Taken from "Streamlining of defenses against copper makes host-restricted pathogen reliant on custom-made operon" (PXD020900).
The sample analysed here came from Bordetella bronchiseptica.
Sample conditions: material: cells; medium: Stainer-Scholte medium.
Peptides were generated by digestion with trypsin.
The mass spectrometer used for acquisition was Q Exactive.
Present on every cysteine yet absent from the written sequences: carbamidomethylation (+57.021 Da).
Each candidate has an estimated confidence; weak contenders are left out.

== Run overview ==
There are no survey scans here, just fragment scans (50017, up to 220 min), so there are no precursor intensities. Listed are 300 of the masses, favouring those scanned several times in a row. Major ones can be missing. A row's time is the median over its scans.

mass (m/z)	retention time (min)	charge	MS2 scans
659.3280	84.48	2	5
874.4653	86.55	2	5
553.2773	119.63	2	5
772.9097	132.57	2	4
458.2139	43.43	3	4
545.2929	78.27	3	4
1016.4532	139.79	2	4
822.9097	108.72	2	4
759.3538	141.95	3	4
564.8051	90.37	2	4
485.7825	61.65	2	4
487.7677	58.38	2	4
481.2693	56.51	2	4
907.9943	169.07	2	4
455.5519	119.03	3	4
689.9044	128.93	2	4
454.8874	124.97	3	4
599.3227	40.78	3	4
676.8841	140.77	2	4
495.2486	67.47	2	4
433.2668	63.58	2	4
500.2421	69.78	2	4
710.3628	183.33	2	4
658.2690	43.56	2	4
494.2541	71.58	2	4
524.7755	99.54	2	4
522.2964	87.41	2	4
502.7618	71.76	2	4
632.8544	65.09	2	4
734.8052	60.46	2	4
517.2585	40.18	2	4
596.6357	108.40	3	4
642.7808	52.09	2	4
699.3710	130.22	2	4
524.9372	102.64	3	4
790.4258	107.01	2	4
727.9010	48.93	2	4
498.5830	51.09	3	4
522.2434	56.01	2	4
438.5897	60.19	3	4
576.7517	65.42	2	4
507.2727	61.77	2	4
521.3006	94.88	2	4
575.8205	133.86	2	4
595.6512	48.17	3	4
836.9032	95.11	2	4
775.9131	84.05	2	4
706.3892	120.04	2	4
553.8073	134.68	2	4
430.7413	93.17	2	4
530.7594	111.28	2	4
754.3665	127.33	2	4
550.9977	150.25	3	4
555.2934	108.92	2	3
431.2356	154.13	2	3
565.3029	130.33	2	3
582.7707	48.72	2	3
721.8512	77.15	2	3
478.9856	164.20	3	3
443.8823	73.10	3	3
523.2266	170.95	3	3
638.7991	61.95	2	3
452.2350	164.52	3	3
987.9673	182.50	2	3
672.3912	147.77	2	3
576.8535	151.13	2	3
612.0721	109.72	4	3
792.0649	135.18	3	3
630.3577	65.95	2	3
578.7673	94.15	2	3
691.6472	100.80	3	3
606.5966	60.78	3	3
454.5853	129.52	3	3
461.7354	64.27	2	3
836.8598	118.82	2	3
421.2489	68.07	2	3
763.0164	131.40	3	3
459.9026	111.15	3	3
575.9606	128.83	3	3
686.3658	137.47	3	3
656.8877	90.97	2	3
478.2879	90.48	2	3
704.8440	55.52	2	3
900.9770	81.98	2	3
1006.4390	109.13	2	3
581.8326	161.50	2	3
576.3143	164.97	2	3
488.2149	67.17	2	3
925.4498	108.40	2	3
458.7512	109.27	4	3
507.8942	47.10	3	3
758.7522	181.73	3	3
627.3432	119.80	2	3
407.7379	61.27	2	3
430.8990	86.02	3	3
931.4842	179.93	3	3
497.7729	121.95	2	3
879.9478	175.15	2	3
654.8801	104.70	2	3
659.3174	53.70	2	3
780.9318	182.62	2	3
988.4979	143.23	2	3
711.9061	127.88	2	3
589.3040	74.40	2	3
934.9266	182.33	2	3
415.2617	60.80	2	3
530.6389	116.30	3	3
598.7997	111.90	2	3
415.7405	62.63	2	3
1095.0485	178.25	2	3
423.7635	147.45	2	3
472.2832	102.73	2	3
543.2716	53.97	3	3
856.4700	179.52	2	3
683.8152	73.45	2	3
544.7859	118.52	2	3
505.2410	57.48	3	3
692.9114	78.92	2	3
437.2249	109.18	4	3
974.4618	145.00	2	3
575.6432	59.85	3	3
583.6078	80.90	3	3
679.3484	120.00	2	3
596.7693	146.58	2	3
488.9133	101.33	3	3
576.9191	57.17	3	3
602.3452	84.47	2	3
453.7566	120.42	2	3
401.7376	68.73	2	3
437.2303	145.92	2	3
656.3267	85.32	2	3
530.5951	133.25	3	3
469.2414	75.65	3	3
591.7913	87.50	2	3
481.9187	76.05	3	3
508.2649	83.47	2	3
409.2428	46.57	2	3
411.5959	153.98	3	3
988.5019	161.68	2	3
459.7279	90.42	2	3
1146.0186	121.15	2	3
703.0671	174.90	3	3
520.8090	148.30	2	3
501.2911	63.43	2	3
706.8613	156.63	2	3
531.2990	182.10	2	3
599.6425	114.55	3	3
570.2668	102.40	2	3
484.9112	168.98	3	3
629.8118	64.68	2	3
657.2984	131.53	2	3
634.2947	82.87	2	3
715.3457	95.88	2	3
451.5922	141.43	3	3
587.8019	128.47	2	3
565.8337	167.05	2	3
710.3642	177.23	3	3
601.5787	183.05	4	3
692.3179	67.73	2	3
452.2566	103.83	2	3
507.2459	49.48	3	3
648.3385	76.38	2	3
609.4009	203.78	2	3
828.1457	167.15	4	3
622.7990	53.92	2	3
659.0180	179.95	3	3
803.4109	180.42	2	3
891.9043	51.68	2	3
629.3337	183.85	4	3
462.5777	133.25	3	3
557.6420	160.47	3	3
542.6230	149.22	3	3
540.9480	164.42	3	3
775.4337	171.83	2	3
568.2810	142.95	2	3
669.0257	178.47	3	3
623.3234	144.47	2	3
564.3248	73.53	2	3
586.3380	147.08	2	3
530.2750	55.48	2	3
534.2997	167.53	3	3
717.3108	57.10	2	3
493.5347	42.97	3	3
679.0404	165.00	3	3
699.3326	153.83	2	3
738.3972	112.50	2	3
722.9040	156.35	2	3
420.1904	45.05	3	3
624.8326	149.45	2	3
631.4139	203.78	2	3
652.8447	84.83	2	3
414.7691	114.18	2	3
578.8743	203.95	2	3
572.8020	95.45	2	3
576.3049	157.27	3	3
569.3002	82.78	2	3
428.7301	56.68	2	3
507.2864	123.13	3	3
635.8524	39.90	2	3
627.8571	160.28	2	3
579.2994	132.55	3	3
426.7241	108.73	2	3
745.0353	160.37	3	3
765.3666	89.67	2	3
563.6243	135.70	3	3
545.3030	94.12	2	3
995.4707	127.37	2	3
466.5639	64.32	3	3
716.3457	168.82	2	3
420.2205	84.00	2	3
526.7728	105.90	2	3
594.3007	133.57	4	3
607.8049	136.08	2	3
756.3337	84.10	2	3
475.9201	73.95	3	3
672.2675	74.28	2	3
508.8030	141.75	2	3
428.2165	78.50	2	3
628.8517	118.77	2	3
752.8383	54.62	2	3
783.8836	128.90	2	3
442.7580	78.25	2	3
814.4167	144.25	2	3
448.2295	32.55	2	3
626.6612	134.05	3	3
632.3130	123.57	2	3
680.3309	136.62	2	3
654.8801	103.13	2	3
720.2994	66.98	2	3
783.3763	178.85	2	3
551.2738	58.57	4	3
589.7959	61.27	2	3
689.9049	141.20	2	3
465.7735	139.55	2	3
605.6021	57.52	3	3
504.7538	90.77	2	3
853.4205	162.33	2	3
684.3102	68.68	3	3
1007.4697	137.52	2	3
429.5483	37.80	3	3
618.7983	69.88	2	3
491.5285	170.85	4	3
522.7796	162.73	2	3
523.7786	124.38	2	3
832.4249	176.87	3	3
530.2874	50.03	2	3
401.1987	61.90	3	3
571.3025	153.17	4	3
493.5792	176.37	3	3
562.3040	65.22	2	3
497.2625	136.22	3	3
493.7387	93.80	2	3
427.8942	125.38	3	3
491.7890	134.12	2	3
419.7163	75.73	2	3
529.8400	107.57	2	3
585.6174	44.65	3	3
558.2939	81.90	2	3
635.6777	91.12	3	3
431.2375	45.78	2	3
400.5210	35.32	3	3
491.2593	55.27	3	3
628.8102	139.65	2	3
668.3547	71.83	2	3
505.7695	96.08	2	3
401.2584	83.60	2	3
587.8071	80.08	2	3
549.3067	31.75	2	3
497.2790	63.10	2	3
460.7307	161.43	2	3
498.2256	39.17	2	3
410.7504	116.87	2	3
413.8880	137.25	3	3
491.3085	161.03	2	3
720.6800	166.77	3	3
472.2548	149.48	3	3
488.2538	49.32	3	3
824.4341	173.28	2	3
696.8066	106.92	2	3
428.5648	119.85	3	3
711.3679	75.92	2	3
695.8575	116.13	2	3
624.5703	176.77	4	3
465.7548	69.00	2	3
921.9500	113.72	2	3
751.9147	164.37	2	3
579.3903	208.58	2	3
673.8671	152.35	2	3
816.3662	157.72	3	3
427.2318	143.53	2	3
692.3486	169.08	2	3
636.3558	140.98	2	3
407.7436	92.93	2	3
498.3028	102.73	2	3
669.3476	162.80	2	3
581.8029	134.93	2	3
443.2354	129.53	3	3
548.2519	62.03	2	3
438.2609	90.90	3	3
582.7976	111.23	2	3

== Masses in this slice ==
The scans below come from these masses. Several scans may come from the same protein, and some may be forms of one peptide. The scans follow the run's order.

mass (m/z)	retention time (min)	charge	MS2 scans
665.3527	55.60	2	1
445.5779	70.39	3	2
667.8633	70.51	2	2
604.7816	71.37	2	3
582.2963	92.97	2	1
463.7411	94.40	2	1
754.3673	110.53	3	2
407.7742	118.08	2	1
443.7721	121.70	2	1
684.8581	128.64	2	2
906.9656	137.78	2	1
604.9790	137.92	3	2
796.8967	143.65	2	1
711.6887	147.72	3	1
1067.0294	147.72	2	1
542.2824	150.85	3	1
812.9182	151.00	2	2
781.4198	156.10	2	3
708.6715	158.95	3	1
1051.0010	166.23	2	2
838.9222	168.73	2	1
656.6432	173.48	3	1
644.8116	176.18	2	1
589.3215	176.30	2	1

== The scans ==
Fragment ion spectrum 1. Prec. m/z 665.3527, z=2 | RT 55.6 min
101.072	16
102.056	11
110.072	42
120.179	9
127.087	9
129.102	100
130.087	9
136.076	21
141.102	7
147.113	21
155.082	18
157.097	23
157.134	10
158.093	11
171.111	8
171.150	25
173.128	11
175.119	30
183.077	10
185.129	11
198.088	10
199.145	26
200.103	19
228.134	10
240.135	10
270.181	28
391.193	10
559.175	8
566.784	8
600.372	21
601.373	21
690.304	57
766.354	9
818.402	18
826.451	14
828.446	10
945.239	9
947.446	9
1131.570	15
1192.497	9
Ion assignments: y1 = 175.119 | y3 = 391.193 | y6 = 690.304 | y7 = 818.402 | y8 = 947.446 | y10 = 1131.570 | b2 = 199.145 | b3 = 270.181 | y1-NH3 = 158.093 | a2 = 171.150 | immonium E = 102.056
Peptide: VVALEKPSDSER (prob. 0.99)

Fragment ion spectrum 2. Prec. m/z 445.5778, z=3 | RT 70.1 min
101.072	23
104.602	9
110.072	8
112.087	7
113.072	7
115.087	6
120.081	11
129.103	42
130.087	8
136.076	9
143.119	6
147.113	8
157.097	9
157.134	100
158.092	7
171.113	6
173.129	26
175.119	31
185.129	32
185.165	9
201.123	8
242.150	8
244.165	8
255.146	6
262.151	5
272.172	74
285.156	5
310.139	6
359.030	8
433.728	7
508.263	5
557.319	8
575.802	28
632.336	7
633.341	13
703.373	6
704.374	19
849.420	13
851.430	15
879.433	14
Ion assignments: y1 = 175.119 | y2 = 272.172 | y4 = 557.319 | y7^2 = 433.728 | y10^2 = 575.802 | b2 = 185.129 | b3 = 242.150 | y1-NH3 = 158.092 | y2-NH3 = 255.146 | y7-NH3 = 849.420 | a2 = 157.134 | internal-GV-CO = 129.103 | internal-LG-CO = 143.119 | internal-GV = 157.097 | internal-LG = 171.113 | internal-GVQ = 285.156 | internal-PPD = 310.139 | immonium Q = 101.072 | immonium R-NH3 = 112.087
Peptide: ALGVQPPDREPR (prob. 0.99)

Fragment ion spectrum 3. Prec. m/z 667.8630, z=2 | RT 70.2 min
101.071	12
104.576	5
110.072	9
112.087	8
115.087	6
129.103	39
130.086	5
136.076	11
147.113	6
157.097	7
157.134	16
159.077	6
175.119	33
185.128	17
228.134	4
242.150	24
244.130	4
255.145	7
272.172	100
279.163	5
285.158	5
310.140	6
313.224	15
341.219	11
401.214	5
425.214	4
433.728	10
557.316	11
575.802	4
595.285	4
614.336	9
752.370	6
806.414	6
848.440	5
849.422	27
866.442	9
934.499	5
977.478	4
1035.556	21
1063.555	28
Same neutral mass as scan 2, in a different charge state and at about the same time. Shared peaks include that scan's b2, b3, y1, y2, y4, y7^2 and y10^2.
Ion assignments: y1 = 175.119 | y2 = 272.172 | y3 = 401.214 | y4 = 557.316 | y7 = 866.442 | y7^2 = 433.728 | y10^2 = 575.802 | b2 = 185.128 | b3 = 242.150 | b4 = 341.219 | b10 = 1063.555 | y2-NH3 = 255.145 | y6-NH3 = 752.370 | y7-H2O = 848.440 | y7-NH3 = 849.422 | y7-NH3^2 = 425.214 | y8-NH3 = 977.478 | a2 = 157.134 | a4 = 313.224 | a10 = 1035.556 | internal-GV-CO = 129.103 | internal-GV = 157.097 | internal-VQ = 228.134 | internal-GVQ = 285.158 | internal-PPD = 310.140 | internal-PPDRE = 595.285 | immonium Q = 101.071 | immonium R-NH3 = 112.087
Peptide: ALGVQPPDREPR (prob. 0.99)

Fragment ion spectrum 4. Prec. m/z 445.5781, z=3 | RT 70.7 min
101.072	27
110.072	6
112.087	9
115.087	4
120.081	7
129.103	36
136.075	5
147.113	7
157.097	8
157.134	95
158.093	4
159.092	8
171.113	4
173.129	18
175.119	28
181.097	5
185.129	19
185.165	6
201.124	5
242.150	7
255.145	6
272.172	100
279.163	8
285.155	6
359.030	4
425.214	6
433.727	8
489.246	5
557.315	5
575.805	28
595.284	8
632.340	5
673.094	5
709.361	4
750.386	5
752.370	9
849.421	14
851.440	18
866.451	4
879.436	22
The same precursor as scan 2. Recurring here: scan 2's b2, b3, y1, y2, y4, y7^2 and y10^2.
Ion assignments: y1 = 175.119 | y2 = 272.172 | y4 = 557.315 | y4^2 = 279.163 | y7 = 866.451 | y7^2 = 433.727 | y10^2 = 575.805 | y11^2 = 632.340 | b2 = 185.129 | b3 = 242.150 | y1-NH3 = 158.093 | y2-NH3 = 255.145 | y6-NH3 = 752.370 | y7-NH3 = 849.421 | y7-NH3^2 = 425.214 | y8-NH3^2 = 489.246 | a2 = 157.134 | internal-GV-CO = 129.103 | internal-GV = 157.097 | internal-LG = 171.113 | internal-GVQ = 285.155 | internal-PPDRE = 595.284 | immonium Q = 101.072 | immonium R-NH3 = 112.087
Peptide: ALGVQPPDREPR (prob. 0.99)

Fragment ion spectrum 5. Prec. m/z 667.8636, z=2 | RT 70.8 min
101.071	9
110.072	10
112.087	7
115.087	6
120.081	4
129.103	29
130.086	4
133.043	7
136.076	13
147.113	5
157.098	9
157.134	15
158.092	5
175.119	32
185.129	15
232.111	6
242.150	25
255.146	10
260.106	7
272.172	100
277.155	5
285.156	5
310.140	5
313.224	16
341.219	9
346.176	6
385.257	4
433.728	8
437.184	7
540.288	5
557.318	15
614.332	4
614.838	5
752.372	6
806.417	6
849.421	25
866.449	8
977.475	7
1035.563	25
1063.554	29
Same neutral mass as scan 4, in a different charge state and at about the same time. Shared peaks include that scan's b2, b3, y1, y2, y4, y7 and y7^2.
Ion assignments: y1 = 175.119 | y2 = 272.172 | y4 = 557.318 | y7 = 866.449 | y7^2 = 433.728 | b2 = 185.129 | b3 = 242.150 | b4 = 341.219 | b10 = 1063.554 | y1-NH3 = 158.092 | y2-NH3 = 255.146 | y4-NH3 = 540.288 | y6-NH3 = 752.372 | y7-NH3 = 849.421 | y8-NH3 = 977.475 | a2 = 157.134 | a4 = 313.224 | a10 = 1035.563 | internal-GV-CO = 129.103 | internal-GV = 157.098 | internal-GVQ = 285.156 | internal-PPD = 310.140 | immonium Q = 101.071 | immonium R-NH3 = 112.087
Peptide: ALGVQPPDREPR (prob. 0.99)

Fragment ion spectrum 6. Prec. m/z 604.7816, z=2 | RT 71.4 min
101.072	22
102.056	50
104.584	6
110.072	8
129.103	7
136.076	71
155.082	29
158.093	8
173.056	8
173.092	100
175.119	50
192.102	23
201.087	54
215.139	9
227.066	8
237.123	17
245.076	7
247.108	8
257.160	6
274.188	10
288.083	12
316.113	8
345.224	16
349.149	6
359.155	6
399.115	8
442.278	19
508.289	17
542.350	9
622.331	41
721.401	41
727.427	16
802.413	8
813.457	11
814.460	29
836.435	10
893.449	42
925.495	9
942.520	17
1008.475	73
Ion assignments: y1 = 175.119 | y2 = 274.188 | y3 = 345.224 | y4 = 508.289 | y5 = 622.331 | y6 = 721.401 | y7 = 836.435 | y8 = 893.449 | y9 = 1008.475 | b2 = 201.087 | b3 = 316.113 | y1-NH3 = 158.093 | y2-NH3 = 257.160 | a2 = 173.092 | internal-DG = 173.056 | internal-ED-H2O = 227.066 | internal-ED = 245.076 | internal-DGD = 288.083 | internal-NYA = 349.149 | immonium E = 102.056 | immonium Y = 136.076
Peptide: AEDGDVNYAVR (prob. 0.99)

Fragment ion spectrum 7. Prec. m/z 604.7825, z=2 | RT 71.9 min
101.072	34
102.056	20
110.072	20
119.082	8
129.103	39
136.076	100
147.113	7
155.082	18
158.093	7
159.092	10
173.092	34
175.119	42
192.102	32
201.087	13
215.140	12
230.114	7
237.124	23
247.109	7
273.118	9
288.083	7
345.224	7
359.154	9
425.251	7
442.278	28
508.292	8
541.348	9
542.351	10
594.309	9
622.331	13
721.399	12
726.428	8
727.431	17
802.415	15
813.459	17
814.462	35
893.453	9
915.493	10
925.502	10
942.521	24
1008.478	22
Same precursor as scan 6. Recurring here: scan 6's b2, y1, y3, y4, y5, y6, y8 and y9.
Ion assignments: y1 = 175.119 | y3 = 345.224 | y4 = 508.292 | y5 = 622.331 | y6 = 721.399 | y8 = 893.453 | y9 = 1008.478 | b2 = 201.087 | y1-NH3 = 158.093 | a2 = 173.092 | internal-DGD = 288.083 | immonium E = 102.056 | immonium Y = 136.076
Peptide: AEDGDVNYAVR (prob. 0.99)
Apparently also in the isolation window: YTQSGQVGPLR (2+), giving y4 = 442.278 | y5 = 541.348 | y7 = 726.428 | y8 = 813.459

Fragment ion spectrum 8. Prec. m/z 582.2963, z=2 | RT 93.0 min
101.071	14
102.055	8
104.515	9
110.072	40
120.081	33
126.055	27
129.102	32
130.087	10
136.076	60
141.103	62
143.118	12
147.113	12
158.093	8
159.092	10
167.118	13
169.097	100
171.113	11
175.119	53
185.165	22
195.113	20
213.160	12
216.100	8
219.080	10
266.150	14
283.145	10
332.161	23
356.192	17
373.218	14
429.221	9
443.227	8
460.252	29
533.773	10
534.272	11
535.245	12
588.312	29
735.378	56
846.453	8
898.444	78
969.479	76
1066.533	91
Ion assignments: y1 = 175.119 | y3 = 373.218 | y4 = 460.252 | y5 = 588.312 | y6 = 735.378 | y7 = 898.444 | y8 = 969.479 | y9 = 1066.533 | y9^2 = 533.773 | b2 = 195.113 | b3 = 266.150 | y1-NH3 = 158.093 | y3-NH3 = 356.192 | y4-NH3 = 443.227 | a2 = 167.118 | internal-PA-CO = 141.103 | internal-PA = 169.097 | internal-QS = 216.100 | internal-PAY = 332.161 | immonium Q = 101.071 | immonium F = 120.081 | immonium Y = 136.076 | y9^2 isotope = 534.272
Peptide: PPAYFQSPTR (prob. 0.99)

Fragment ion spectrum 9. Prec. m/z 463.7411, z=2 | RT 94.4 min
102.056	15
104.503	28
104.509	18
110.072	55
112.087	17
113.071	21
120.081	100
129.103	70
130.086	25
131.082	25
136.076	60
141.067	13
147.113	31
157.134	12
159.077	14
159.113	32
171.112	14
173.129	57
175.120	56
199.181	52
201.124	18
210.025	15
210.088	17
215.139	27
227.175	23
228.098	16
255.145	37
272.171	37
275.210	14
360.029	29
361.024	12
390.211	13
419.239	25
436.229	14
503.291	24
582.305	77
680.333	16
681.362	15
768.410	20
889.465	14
Ion assignments: y1 = 175.120 | y2 = 272.171 | y3 = 419.239 | y4 = 582.305 | y5 = 681.362 | y6 = 768.410 | b2 = 159.077 | y2-NH3 = 255.145 | b2-H2O = 141.067 | b3-H2O = 228.098 | a2 = 131.082 | immonium R-NH3 = 112.087 | immonium F = 120.081 | immonium Y = 136.076
Peptide: GTSVYFPR (prob. 0.99)

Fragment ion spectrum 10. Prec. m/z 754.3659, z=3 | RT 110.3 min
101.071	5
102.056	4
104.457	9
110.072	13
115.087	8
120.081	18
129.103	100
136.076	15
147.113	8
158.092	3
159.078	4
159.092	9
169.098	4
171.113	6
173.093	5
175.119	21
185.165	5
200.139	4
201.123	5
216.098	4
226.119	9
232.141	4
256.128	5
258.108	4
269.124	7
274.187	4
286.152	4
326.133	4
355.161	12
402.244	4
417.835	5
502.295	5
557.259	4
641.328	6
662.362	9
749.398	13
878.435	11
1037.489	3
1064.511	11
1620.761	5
Ion assignments: y1 = 175.119 | y2 = 232.141 | y4 = 402.244 | y6 = 662.362 | y7 = 749.398 | y8 = 878.435 | y9 = 1064.511 | y14 = 1620.761 | b2 = 159.078 | b6 = 641.328 | y1-NH3 = 158.092 | internal-PQE = 355.161 | internal-PDDTK = 557.259 | immonium Q = 101.071 | immonium E = 102.056 | immonium Y = 136.076 | immonium W = 159.092
Peptide: SAKPQEPDDTKWESPYGLGR (prob. 0.90)

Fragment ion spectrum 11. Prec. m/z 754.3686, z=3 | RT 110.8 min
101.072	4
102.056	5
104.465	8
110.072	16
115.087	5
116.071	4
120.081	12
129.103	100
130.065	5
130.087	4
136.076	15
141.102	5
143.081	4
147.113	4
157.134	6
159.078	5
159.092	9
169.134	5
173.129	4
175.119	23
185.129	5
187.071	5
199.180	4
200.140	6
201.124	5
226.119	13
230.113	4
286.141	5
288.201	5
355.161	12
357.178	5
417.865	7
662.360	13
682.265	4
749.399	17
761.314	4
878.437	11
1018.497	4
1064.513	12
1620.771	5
The same precursor as scan 10. Shared peaks include that scan's b2, y1, y6, y7, y8, y9 and y14.
Ion assignments: y1 = 175.119 | y6 = 662.360 | y7 = 749.399 | y8 = 878.437 | y9 = 1064.513 | y14 = 1620.771 | b2 = 159.078 | internal-PQE = 355.161 | internal-PQEPDD = 682.265 | immonium Q = 101.072 | immonium E = 102.056 | immonium Y = 136.076 | immonium W = 159.092
Peptide: SAKPQEPDDTKWESPYGLGR (prob. 0.90)

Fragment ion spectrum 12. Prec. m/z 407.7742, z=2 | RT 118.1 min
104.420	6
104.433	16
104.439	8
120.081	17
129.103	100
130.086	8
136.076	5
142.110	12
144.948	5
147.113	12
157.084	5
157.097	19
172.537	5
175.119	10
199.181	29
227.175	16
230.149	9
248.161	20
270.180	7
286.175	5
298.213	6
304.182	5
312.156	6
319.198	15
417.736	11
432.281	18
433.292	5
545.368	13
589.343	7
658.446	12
Ion assignments: y1 = 147.113 | y2 = 248.161 | y3 = 319.198 | y4 = 432.281 | y5 = 545.368 | y6 = 658.446 | b2 = 157.097 | b3 = 270.180 | y1-NH3 = 130.086 | y2-H2O = 230.149 | a2 = 129.103 | internal-LL-CO = 199.181 | internal-LL = 227.175 | internal-LAT = 286.175 | internal-LLA = 298.213
Peptide: GVLLLATK (prob. 0.99)

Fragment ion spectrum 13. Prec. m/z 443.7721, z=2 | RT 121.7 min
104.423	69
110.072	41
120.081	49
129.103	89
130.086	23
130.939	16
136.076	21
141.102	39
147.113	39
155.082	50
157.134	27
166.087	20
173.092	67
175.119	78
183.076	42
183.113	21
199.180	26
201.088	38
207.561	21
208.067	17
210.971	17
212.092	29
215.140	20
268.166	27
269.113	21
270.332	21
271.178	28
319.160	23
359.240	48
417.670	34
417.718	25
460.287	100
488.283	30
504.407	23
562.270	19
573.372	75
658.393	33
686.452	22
Ion assignments: y1 = 175.119 | y3 = 359.240 | y4 = 460.287 | y5 = 573.372 | y6 = 686.452 | b2 = 201.088 | y2-NH3 = 271.178 | b2-H2O = 183.076 | a2 = 173.092
Peptide: EAILTALR (prob. 0.99)

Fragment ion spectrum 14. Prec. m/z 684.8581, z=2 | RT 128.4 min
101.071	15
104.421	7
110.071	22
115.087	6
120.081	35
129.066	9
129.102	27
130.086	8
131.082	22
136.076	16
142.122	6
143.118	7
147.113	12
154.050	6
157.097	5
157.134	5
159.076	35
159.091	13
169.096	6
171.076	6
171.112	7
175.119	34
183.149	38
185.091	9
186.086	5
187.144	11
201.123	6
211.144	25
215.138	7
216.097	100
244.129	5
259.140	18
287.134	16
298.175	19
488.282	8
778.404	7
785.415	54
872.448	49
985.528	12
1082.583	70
Ion assignments: y1 = 175.119 | y4 = 488.282 | y7 = 785.415 | y8 = 872.448 | y9 = 985.528 | y10 = 1082.583 | b2 = 159.076 | b3 = 216.097 | b4 = 287.134 | a2 = 131.082 | a4 = 259.140 | internal-AG-CO = 101.071 | internal-AG = 129.066 | internal-SP-CO = 157.097 | internal-AP = 169.096 | internal-PL-CO = 183.149 | internal-SP = 185.091 | internal-LS = 201.123 | internal-PL = 211.144 | internal-PLS = 298.175
Peptide: SAGAPLSPAELAER (prob. 0.99)

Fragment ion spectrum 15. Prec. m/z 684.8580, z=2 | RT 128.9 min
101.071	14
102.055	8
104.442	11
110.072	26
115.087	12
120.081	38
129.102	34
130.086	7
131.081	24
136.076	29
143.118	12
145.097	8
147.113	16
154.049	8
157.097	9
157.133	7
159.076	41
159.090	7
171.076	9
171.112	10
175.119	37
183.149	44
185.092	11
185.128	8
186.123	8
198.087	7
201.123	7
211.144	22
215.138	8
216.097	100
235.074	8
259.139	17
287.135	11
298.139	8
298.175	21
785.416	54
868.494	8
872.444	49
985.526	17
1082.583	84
The same precursor as scan 14. The peaks in common include that scan's b2, b3, b4, y1, y7, y8, y9 and y10.
Ion assignments: y1 = 175.119 | y7 = 785.416 | y8 = 872.444 | y9 = 985.526 | y10 = 1082.583 | b2 = 159.076 | b3 = 216.097 | b4 = 287.135 | b3-H2O = 198.087 | a2 = 131.081 | a4 = 259.139 | internal-SP-CO = 157.097 | internal-LA-CO = 157.133 | internal-PL-CO = 183.149 | internal-SP = 185.092 | internal-LA = 185.128 | internal-LS = 201.123 | internal-PL = 211.144 | internal-PAE = 298.139 | internal-PLS = 298.175 | immonium E = 102.055
Peptide: SAGAPLSPAELAER (prob. 0.99)

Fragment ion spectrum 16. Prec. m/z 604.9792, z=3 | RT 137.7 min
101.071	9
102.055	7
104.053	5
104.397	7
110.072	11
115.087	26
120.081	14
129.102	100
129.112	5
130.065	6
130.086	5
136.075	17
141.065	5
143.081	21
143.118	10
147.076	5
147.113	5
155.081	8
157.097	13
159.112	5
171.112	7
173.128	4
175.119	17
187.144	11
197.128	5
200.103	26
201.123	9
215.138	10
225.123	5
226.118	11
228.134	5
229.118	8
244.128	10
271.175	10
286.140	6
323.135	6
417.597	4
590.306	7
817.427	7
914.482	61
Ion assignments: y1 = 175.119 | y4 = 590.306 | y7 = 817.427 | y8 = 914.482 | b2 = 143.081 | b3 = 200.103 | a2 = 115.087 | internal-AGV = 228.134 | internal-GVE = 286.140 | immonium Q = 101.071 | immonium E = 102.055 | immonium R = 129.112
Peptide: AAGVELDDKPGGLTQWR (prob. 0.90)

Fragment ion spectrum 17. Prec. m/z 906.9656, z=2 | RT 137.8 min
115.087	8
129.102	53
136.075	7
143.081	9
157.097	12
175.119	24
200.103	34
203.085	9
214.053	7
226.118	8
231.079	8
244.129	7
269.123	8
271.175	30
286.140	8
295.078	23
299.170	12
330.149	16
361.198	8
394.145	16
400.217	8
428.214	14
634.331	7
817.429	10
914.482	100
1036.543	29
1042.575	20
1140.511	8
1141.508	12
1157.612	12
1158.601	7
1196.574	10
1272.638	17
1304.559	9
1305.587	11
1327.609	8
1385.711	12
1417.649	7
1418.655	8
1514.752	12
The same neutral mass as scan 16, at another charge and at about the same time. Shared peaks include scan 16's b2, b3, y1, y7 and y8.
Ion assignments: y1 = 175.119 | y2 = 361.198 | y7 = 817.429 | y8 = 914.482 | y9 = 1042.575 | y10 = 1157.612 | y11 = 1272.638 | y12 = 1385.711 | y13 = 1514.752 | b2 = 143.081 | b3 = 200.103 | b4 = 299.170 | b5 = 428.214 | a2 = 115.087 | a4 = 271.175 | a5 = 400.217 | internal-GV-CO = 129.102 | internal-GV = 157.097 | internal-DK = 244.129 | internal-GVE = 286.140
Peptide: AAGVELDDKPGGLTQWR (prob. 0.99)

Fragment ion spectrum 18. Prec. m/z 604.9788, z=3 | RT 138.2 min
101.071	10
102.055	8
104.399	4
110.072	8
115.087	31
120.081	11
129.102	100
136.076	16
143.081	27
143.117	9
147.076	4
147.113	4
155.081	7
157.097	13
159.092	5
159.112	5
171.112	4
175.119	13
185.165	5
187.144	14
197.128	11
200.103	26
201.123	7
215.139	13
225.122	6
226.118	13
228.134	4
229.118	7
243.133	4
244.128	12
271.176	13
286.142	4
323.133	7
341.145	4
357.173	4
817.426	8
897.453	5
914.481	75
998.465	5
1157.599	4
The same precursor as scan 16. The peaks in common include that scan's b2, b3, y1, y7 and y8.
Ion assignments: y1 = 175.119 | y7 = 817.426 | y8 = 914.481 | y10 = 1157.599 | b2 = 143.081 | b3 = 200.103 | y8-NH3 = 897.453 | a2 = 115.087 | internal-AGV = 228.134 | internal-AGVE = 357.173 | immonium Q = 101.071 | immonium E = 102.055 | immonium W = 159.092
Peptide: AAGVELDDKPGGLTQWR (prob. 0.90)

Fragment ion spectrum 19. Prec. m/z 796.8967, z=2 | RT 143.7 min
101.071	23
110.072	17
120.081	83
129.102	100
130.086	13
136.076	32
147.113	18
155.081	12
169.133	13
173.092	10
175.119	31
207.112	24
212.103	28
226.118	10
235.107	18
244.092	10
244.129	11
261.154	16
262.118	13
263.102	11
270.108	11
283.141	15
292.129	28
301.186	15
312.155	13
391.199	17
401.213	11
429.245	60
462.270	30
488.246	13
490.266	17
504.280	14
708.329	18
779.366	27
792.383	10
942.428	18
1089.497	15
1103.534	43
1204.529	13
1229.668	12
Ion assignments: y1 = 147.113 | y2 = 261.154 | y4 = 429.245 | y7 = 792.383 | y10 = 1103.534 | b3 = 391.199 | b4 = 490.266 | b7^2 = 401.213 | y1-H2O = 129.102 | y1-NH3 = 130.086 | y2-NH3 = 244.129 | a4 = 462.270 | internal-PAN = 283.141 | internal-DVP = 312.155 | immonium F = 120.081
Peptide: KFDVPVDFSEPANK (prob. 0.90)

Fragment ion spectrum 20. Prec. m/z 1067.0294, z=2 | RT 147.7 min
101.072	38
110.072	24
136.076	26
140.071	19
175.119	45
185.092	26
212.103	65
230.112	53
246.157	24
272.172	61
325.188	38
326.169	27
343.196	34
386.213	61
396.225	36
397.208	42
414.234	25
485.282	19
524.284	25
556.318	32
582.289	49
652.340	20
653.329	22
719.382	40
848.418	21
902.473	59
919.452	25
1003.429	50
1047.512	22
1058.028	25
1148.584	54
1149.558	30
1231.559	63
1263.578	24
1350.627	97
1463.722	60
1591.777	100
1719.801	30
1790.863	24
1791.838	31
Ion assignments: y1 = 175.119 | y2 = 272.172 | y3 = 386.213 | y4 = 485.282 | y5 = 556.318 | y6 = 719.382 | y7 = 848.418 | y8 = 919.452 | y9 = 1047.512 | y10 = 1148.584 | y11 = 1263.578 | y12 = 1350.627 | y13 = 1463.722 | y15 = 1591.777 | y16 = 1719.801 | y17 = 1790.863 | b2 = 230.112 | b3 = 343.196 | b4 = 414.234 | b2-H2O = 212.103 | b3-H2O = 325.188 | b3-NH3 = 326.169 | b4-H2O = 396.225 | b4-NH3 = 397.208 | b5-H2O = 524.284 | b6-NH3 = 582.289 | b7-H2O = 652.340 | b7-NH3 = 653.329 | a1 = 101.072 | p-H2O^2 = 1058.028 | immonium Y = 136.076
Peptide: QTIAQGALSDTQAEYAVNPR (prob. 0.99)

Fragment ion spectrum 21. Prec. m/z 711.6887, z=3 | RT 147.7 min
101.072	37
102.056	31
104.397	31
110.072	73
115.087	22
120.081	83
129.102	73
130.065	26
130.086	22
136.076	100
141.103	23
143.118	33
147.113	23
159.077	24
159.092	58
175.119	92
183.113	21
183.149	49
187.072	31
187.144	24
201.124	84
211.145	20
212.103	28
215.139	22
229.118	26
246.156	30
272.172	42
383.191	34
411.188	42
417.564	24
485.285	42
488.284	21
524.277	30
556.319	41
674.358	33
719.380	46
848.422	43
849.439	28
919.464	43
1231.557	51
The same neutral mass as scan 20, at another charge and at about the same time. Shared peaks include scan 20's y1, y2, y4, y5, y6, y7 and y8.
Ion assignments: y1 = 175.119 | y2 = 272.172 | y4 = 485.285 | y5 = 556.319 | y6 = 719.380 | y7 = 848.422 | y8 = 919.464 | b2-H2O = 212.103 | b5-H2O = 524.277 | a1 = 101.072 | immonium E = 102.056 | immonium Y = 136.076
Peptide: QTIAQGALSDTQAEYAVNPR (prob. 0.90)

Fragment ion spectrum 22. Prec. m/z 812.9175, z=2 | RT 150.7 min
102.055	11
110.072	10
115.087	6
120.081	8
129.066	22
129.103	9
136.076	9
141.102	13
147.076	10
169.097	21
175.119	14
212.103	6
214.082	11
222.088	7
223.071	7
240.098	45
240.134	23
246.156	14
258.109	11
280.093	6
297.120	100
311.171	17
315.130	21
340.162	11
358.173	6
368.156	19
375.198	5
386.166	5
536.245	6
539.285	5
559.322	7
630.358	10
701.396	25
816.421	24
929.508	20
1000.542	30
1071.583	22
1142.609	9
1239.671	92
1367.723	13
Ion assignments: y1 = 175.119 | y2 = 246.156 | y3 = 375.198 | y5 = 559.322 | y6 = 630.358 | y7 = 701.396 | y8 = 816.421 | y9 = 929.508 | y10 = 1000.542 | y11 = 1071.583 | y12 = 1142.609 | y13 = 1239.671 | y15 = 1367.723 | b2 = 258.109 | b3 = 315.130 | b4 = 386.166 | y3-NH3 = 358.173 | b2-H2O = 240.098 | b3-H2O = 297.120 | b4-H2O = 368.156 | b6-H2O = 536.245 | a1 = 102.055 | internal-GA = 129.066 | internal-AP-CO = 141.102 | internal-AP = 169.097 | internal-APA = 240.134 | internal-APAA = 311.171 | internal-PAAALD = 539.285
Peptide: EQGAPAAALDAAAIEAR (prob. 0.99)

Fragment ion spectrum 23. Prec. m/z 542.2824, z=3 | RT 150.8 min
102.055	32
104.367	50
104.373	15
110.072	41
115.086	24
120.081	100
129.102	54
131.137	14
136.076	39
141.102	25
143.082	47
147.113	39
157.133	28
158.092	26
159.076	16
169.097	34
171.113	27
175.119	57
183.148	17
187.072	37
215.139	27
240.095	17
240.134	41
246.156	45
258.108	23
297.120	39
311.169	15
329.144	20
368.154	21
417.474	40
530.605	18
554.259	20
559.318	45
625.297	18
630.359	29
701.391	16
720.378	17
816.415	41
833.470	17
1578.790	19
The same neutral mass as scan 22, at another charge and at about the same time. The peaks in common include scan 22's b2, y1, y2, y5, y6, y7 and y8.
Ion assignments: y1 = 175.119 | y2 = 246.156 | y5 = 559.318 | y6 = 630.359 | y7 = 701.391 | y8 = 816.415 | b2 = 258.108 | b6 = 554.259 | b7 = 625.297 | y1-NH3 = 158.092 | b2-H2O = 240.095 | b3-H2O = 297.120 | b4-H2O = 368.154 | a1 = 102.055 | internal-APA = 240.134 | internal-APAA = 311.169 | internal-DAAA = 329.144
Peptide: EQGAPAAALDAAAIEAR (prob. 0.99)

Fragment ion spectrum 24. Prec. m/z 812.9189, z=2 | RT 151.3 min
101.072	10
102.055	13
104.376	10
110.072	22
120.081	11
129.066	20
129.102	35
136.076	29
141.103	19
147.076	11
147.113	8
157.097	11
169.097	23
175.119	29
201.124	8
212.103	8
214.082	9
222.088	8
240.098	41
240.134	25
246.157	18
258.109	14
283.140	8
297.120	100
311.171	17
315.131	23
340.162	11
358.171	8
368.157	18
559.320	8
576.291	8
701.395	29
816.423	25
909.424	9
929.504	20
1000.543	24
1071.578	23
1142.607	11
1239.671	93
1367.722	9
The same neutral mass as scan 23, at another charge and at about the same time. The peaks in common include scan 23's b2, y1, y2, y5, y7 and y8.
Ion assignments: y1 = 175.119 | y2 = 246.157 | y5 = 559.320 | y7 = 701.395 | y8 = 816.423 | y9 = 929.504 | y10 = 1000.543 | y11 = 1071.578 | y12 = 1142.607 | y13 = 1239.671 | y15 = 1367.722 | b2 = 258.109 | b3 = 315.131 | y3-NH3 = 358.171 | b2-H2O = 240.098 | b3-H2O = 297.120 | b4-H2O = 368.157 | a1 = 102.055 | internal-GA = 129.066 | internal-AP-CO = 141.103 | internal-AP = 169.097 | internal-APA = 240.134 | internal-APAA = 311.171 | immonium Q = 101.072
Peptide: EQGAPAAALDAAAIEAR (prob. 0.99)

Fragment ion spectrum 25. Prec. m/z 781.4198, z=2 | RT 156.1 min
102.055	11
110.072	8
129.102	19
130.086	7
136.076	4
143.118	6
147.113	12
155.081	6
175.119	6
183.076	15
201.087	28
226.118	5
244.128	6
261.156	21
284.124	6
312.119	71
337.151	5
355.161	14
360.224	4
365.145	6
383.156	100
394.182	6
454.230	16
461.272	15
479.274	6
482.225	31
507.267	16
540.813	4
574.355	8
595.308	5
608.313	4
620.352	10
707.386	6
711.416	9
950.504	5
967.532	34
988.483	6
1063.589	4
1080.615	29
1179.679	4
Ion assignments: y1 = 147.113 | y2 = 261.156 | y1-H2O = 129.102 | y1-NH3 = 130.086 | y2-NH3 = 244.128 | b6-H2O = 595.308 | immonium E = 102.055
Peptide: LAELGESTIMKAGNK (prob. 0.60)

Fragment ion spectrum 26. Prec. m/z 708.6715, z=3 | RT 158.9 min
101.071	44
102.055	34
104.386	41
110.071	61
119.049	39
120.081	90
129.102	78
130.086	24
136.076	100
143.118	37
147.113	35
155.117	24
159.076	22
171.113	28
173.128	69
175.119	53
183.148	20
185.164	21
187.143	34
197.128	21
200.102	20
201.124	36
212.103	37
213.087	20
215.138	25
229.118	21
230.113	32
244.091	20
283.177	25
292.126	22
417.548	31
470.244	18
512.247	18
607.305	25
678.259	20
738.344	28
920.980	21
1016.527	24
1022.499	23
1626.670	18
Ion assignments: y1 = 175.119 | y4 = 470.244 | y5 = 607.305 | y6 = 738.344 | y9 = 1022.499 | b3 = 230.113 | b3-H2O = 212.103 | a2 = 101.071 | immonium H = 110.071 | immonium F = 120.081 | immonium Y = 136.076
Peptide: AGTVTAYQFYNAVMHSHAR (prob. 0.90)

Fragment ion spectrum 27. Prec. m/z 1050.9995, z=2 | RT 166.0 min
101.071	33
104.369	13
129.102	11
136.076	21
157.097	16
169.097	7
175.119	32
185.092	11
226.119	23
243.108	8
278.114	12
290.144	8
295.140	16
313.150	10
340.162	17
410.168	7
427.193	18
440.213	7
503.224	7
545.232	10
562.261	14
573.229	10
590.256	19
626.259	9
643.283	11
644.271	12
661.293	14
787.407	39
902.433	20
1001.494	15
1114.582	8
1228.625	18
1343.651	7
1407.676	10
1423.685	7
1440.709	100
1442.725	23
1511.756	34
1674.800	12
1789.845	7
Ion assignments: y1 = 175.119 | y2 = 290.144 | y7 = 787.407 | y8 = 902.433 | y9 = 1001.494 | y10 = 1114.582 | y11 = 1228.625 | y12 = 1343.651 | y13 = 1440.709 | y14 = 1511.756 | y15 = 1674.800 | b2 = 185.092 | b3 = 313.150 | b4 = 427.193 | b5 = 590.256 | b6 = 661.293 | y13-NH3 = 1423.685 | b3-H2O = 295.140 | b4-NH3 = 410.168 | b5-NH3 = 573.229 | b6-H2O = 643.283 | b6-NH3 = 644.271 | a2 = 157.097 | a5 = 562.261 | internal-AP = 169.097 | internal-PQ = 226.119 | internal-QN = 243.108 | internal-NY = 278.114 | internal-PQN = 340.162 | internal-PDNL = 440.213 | internal-PQNY = 503.224 | immonium Q = 101.071 | immonium Y = 136.076
Peptide: SPQNYAPDNLVDAQNALDR (prob. 0.99)

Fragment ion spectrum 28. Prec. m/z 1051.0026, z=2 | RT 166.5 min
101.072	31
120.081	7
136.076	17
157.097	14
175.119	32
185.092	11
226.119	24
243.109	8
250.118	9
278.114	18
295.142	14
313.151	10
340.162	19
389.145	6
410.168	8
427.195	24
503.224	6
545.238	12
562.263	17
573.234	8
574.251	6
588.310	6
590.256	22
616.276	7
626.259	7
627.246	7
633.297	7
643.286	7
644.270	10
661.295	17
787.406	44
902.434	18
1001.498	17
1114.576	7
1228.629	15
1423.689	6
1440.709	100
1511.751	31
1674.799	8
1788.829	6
Same precursor as scan 27. Shared peaks include that scan's y7, y8, y9, y10, y11, y13, y14 and y15.
Ion assignments: y1 = 175.119 | y5 = 588.310 | y7 = 787.406 | y8 = 902.434 | y9 = 1001.498 | y10 = 1114.576 | y11 = 1228.629 | y13 = 1440.709 | y14 = 1511.751 | y15 = 1674.799 | b2 = 185.092 | b3 = 313.151 | b4 = 427.195 | b5 = 590.256 | b6 = 661.295 | y13-NH3 = 1423.689 | b3-H2O = 295.142 | b4-NH3 = 410.168 | b5-NH3 = 573.234 | b6-H2O = 643.286 | b6-NH3 = 644.270 | a2 = 157.097 | a5 = 562.263 | a6 = 633.297 | internal-PQ = 226.119 | internal-QN = 243.109 | internal-NY-CO = 250.118 | internal-NY = 278.114 | internal-PQN = 340.162 | internal-PQNY = 503.224 | immonium Q = 101.072 | immonium Y = 136.076
Peptide: SPQNYAPDNLVDAQNALDR (prob. 0.99)

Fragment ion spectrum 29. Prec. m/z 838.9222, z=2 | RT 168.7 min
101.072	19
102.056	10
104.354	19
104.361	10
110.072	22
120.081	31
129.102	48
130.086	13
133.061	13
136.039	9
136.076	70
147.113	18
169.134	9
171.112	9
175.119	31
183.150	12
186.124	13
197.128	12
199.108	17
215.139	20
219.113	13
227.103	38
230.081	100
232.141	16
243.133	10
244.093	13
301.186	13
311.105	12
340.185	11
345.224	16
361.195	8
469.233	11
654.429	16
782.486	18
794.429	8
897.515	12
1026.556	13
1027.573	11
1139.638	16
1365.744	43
Ion assignments: y1 = 175.119 | y2 = 232.141 | y3 = 345.224 | y6 = 654.429 | y7 = 782.486 | y8 = 897.515 | y9 = 1026.556 | y10 = 1139.638 | y12 = 1365.744 | b2 = 311.105 | internal-PEL = 340.185 | immonium Q = 101.072 | immonium E = 102.056 | immonium Y = 136.076
Peptide: YM[+15.9949]PELEDQPIVIGR isolated at M+1 (prob. 0.99)

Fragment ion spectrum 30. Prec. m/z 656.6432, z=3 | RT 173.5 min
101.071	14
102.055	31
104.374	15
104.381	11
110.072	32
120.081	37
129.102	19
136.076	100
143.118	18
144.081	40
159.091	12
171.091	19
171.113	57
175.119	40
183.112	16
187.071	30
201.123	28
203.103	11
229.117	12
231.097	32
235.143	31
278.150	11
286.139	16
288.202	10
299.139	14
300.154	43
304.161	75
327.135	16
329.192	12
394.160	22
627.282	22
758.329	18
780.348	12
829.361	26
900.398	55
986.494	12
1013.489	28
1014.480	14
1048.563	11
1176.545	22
Ion assignments: y1 = 175.119 | y2 = 304.161 | y5 = 627.282 | y6 = 758.329 | y7 = 829.361 | y8 = 900.398 | y9 = 1013.489 | y10 = 1176.545 | b2 = 171.113 | b3 = 300.154 | a2 = 143.118 | internal-VT-H2O = 183.112 | internal-GE = 187.071 | internal-VT = 201.123 | internal-TE-CO = 203.103 | internal-EV = 229.117 | internal-TE = 231.097 | internal-GEV = 286.139 | internal-YY-CO = 299.139 | internal-YY = 327.135 | internal-TEY = 394.160 | immonium E = 102.055 | immonium H = 110.072 | immonium Y = 136.076
Peptide: IGEVTEYYIAAMHADER (prob. 0.99)

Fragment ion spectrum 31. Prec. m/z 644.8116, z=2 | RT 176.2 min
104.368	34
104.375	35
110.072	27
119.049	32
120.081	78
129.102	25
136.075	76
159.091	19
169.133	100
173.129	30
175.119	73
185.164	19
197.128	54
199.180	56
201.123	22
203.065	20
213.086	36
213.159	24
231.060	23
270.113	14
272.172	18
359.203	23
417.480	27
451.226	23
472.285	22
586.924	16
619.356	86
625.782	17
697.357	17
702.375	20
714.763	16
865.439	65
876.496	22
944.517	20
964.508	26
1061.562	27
Ion assignments: y1 = 175.119 | y2 = 272.172 | y3 = 359.203 | y4 = 472.285 | y5 = 619.356 | y8 = 944.517 | b2 = 231.060 | a2 = 203.065 | immonium F = 120.081
Peptide: DDGGPDIFLSPR (prob. 0.99)

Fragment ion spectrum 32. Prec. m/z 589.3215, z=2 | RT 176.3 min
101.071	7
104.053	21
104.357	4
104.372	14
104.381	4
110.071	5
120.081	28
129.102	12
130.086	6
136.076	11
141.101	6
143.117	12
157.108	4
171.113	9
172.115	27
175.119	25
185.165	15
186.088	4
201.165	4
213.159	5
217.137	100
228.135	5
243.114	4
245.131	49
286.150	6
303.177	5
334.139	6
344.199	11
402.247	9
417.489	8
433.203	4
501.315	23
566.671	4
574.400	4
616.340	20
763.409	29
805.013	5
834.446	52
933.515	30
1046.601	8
Ion assignments: y1 = 175.119 | y2 = 303.177 | y3 = 402.247 | y4 = 501.315 | y5 = 616.340 | y6 = 763.409 | y7 = 834.446 | y8 = 933.515 | y9 = 1046.601 | b2 = 245.131 | b3 = 344.199 | y1-H2O = 157.108 | y2-NH3 = 286.150 | a2 = 217.137 | internal-VA-CO = 143.117 | internal-VA = 171.113 | internal-LV-CO = 185.165 | internal-LV = 213.159 | internal-VQ = 228.135 | internal-AFD = 334.139 | immonium Q = 101.071 | immonium M = 104.053 | immonium F = 120.081
Peptide: MLVAFDVVQR (prob. 0.99)

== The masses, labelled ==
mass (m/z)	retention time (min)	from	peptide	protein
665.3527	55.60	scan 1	VVALEKPSDSER	ppk2
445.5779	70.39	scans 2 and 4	ALGVQPPDREPR	cysS
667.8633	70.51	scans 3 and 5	ALGVQPPDREPR	cysS
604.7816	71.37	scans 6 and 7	AEDGDVNYAVR	cysS
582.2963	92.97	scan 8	PPAYFQSPTR	cysS
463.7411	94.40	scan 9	GTSVYFPR	rnr
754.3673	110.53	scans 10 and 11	SAKPQEPDDTKWESPYGLGR	cysS
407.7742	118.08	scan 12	GVLLLATK	rnr
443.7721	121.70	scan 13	EAILTALR	rnr
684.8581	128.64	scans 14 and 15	SAGAPLSPAELAER	rnr
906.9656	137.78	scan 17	AAGVELDDKPGGLTQWR	cysS
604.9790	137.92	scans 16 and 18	AAGVELDDKPGGLTQWR	cysS
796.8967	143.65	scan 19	KFDVPVDFSEPANK	rnr
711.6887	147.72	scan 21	QTIAQGALSDTQAEYAVNPR	cysS
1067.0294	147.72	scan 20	QTIAQGALSDTQAEYAVNPR	cysS
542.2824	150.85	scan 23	EQGAPAAALDAAAIEAR	cysS
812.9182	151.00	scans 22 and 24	EQGAPAAALDAAAIEAR	cysS
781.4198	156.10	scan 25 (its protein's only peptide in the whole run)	LAELGESTIMKAGNK (uncertain)	Carbon monoxide dehydrogenase subunit G CoxG (A0ABR4RJ07), if the peptide is right (rests on one peptide)
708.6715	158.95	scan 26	AGTVTAYQFYNAVMHSHAR	rnr
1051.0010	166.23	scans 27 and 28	SPQNYAPDNLVDAQNALDR	cysS
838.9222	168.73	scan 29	YM[+15.9949]PELEDQPIVIGR isolated at M+1	rnr
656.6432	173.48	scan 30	IGEVTEYYIAAMHADER	cysS
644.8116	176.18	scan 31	DDGGPDIFLSPR	rnr
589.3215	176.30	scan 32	MLVAFDVVQR	cysS

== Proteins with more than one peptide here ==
- Scans 2, 3, 4, 5, 6, 7, 8, 10, 11, 16, 17, 18, 20, 21, 22, 23, 24, 27, 28, 30 and 32: 10 peptides of Cysteine--tRNA ligase (cysS, Q7WLL0). These scans cover residues 43-52, 85-113, 137-147, 186-205, 282-301, 317-335, 410-419, 426-442 and 467-483 of its 485 residues.
- Scans 9, 12, 13, 14, 15, 19, 26, 29 and 31: 8 peptides of Ribonuclease R (rnr, A0A0H3LL03). These scans cover residues 13-34, 65-72, 93-104, 220-233, 317-324, 363-381 and 593-606 of its 806 residues.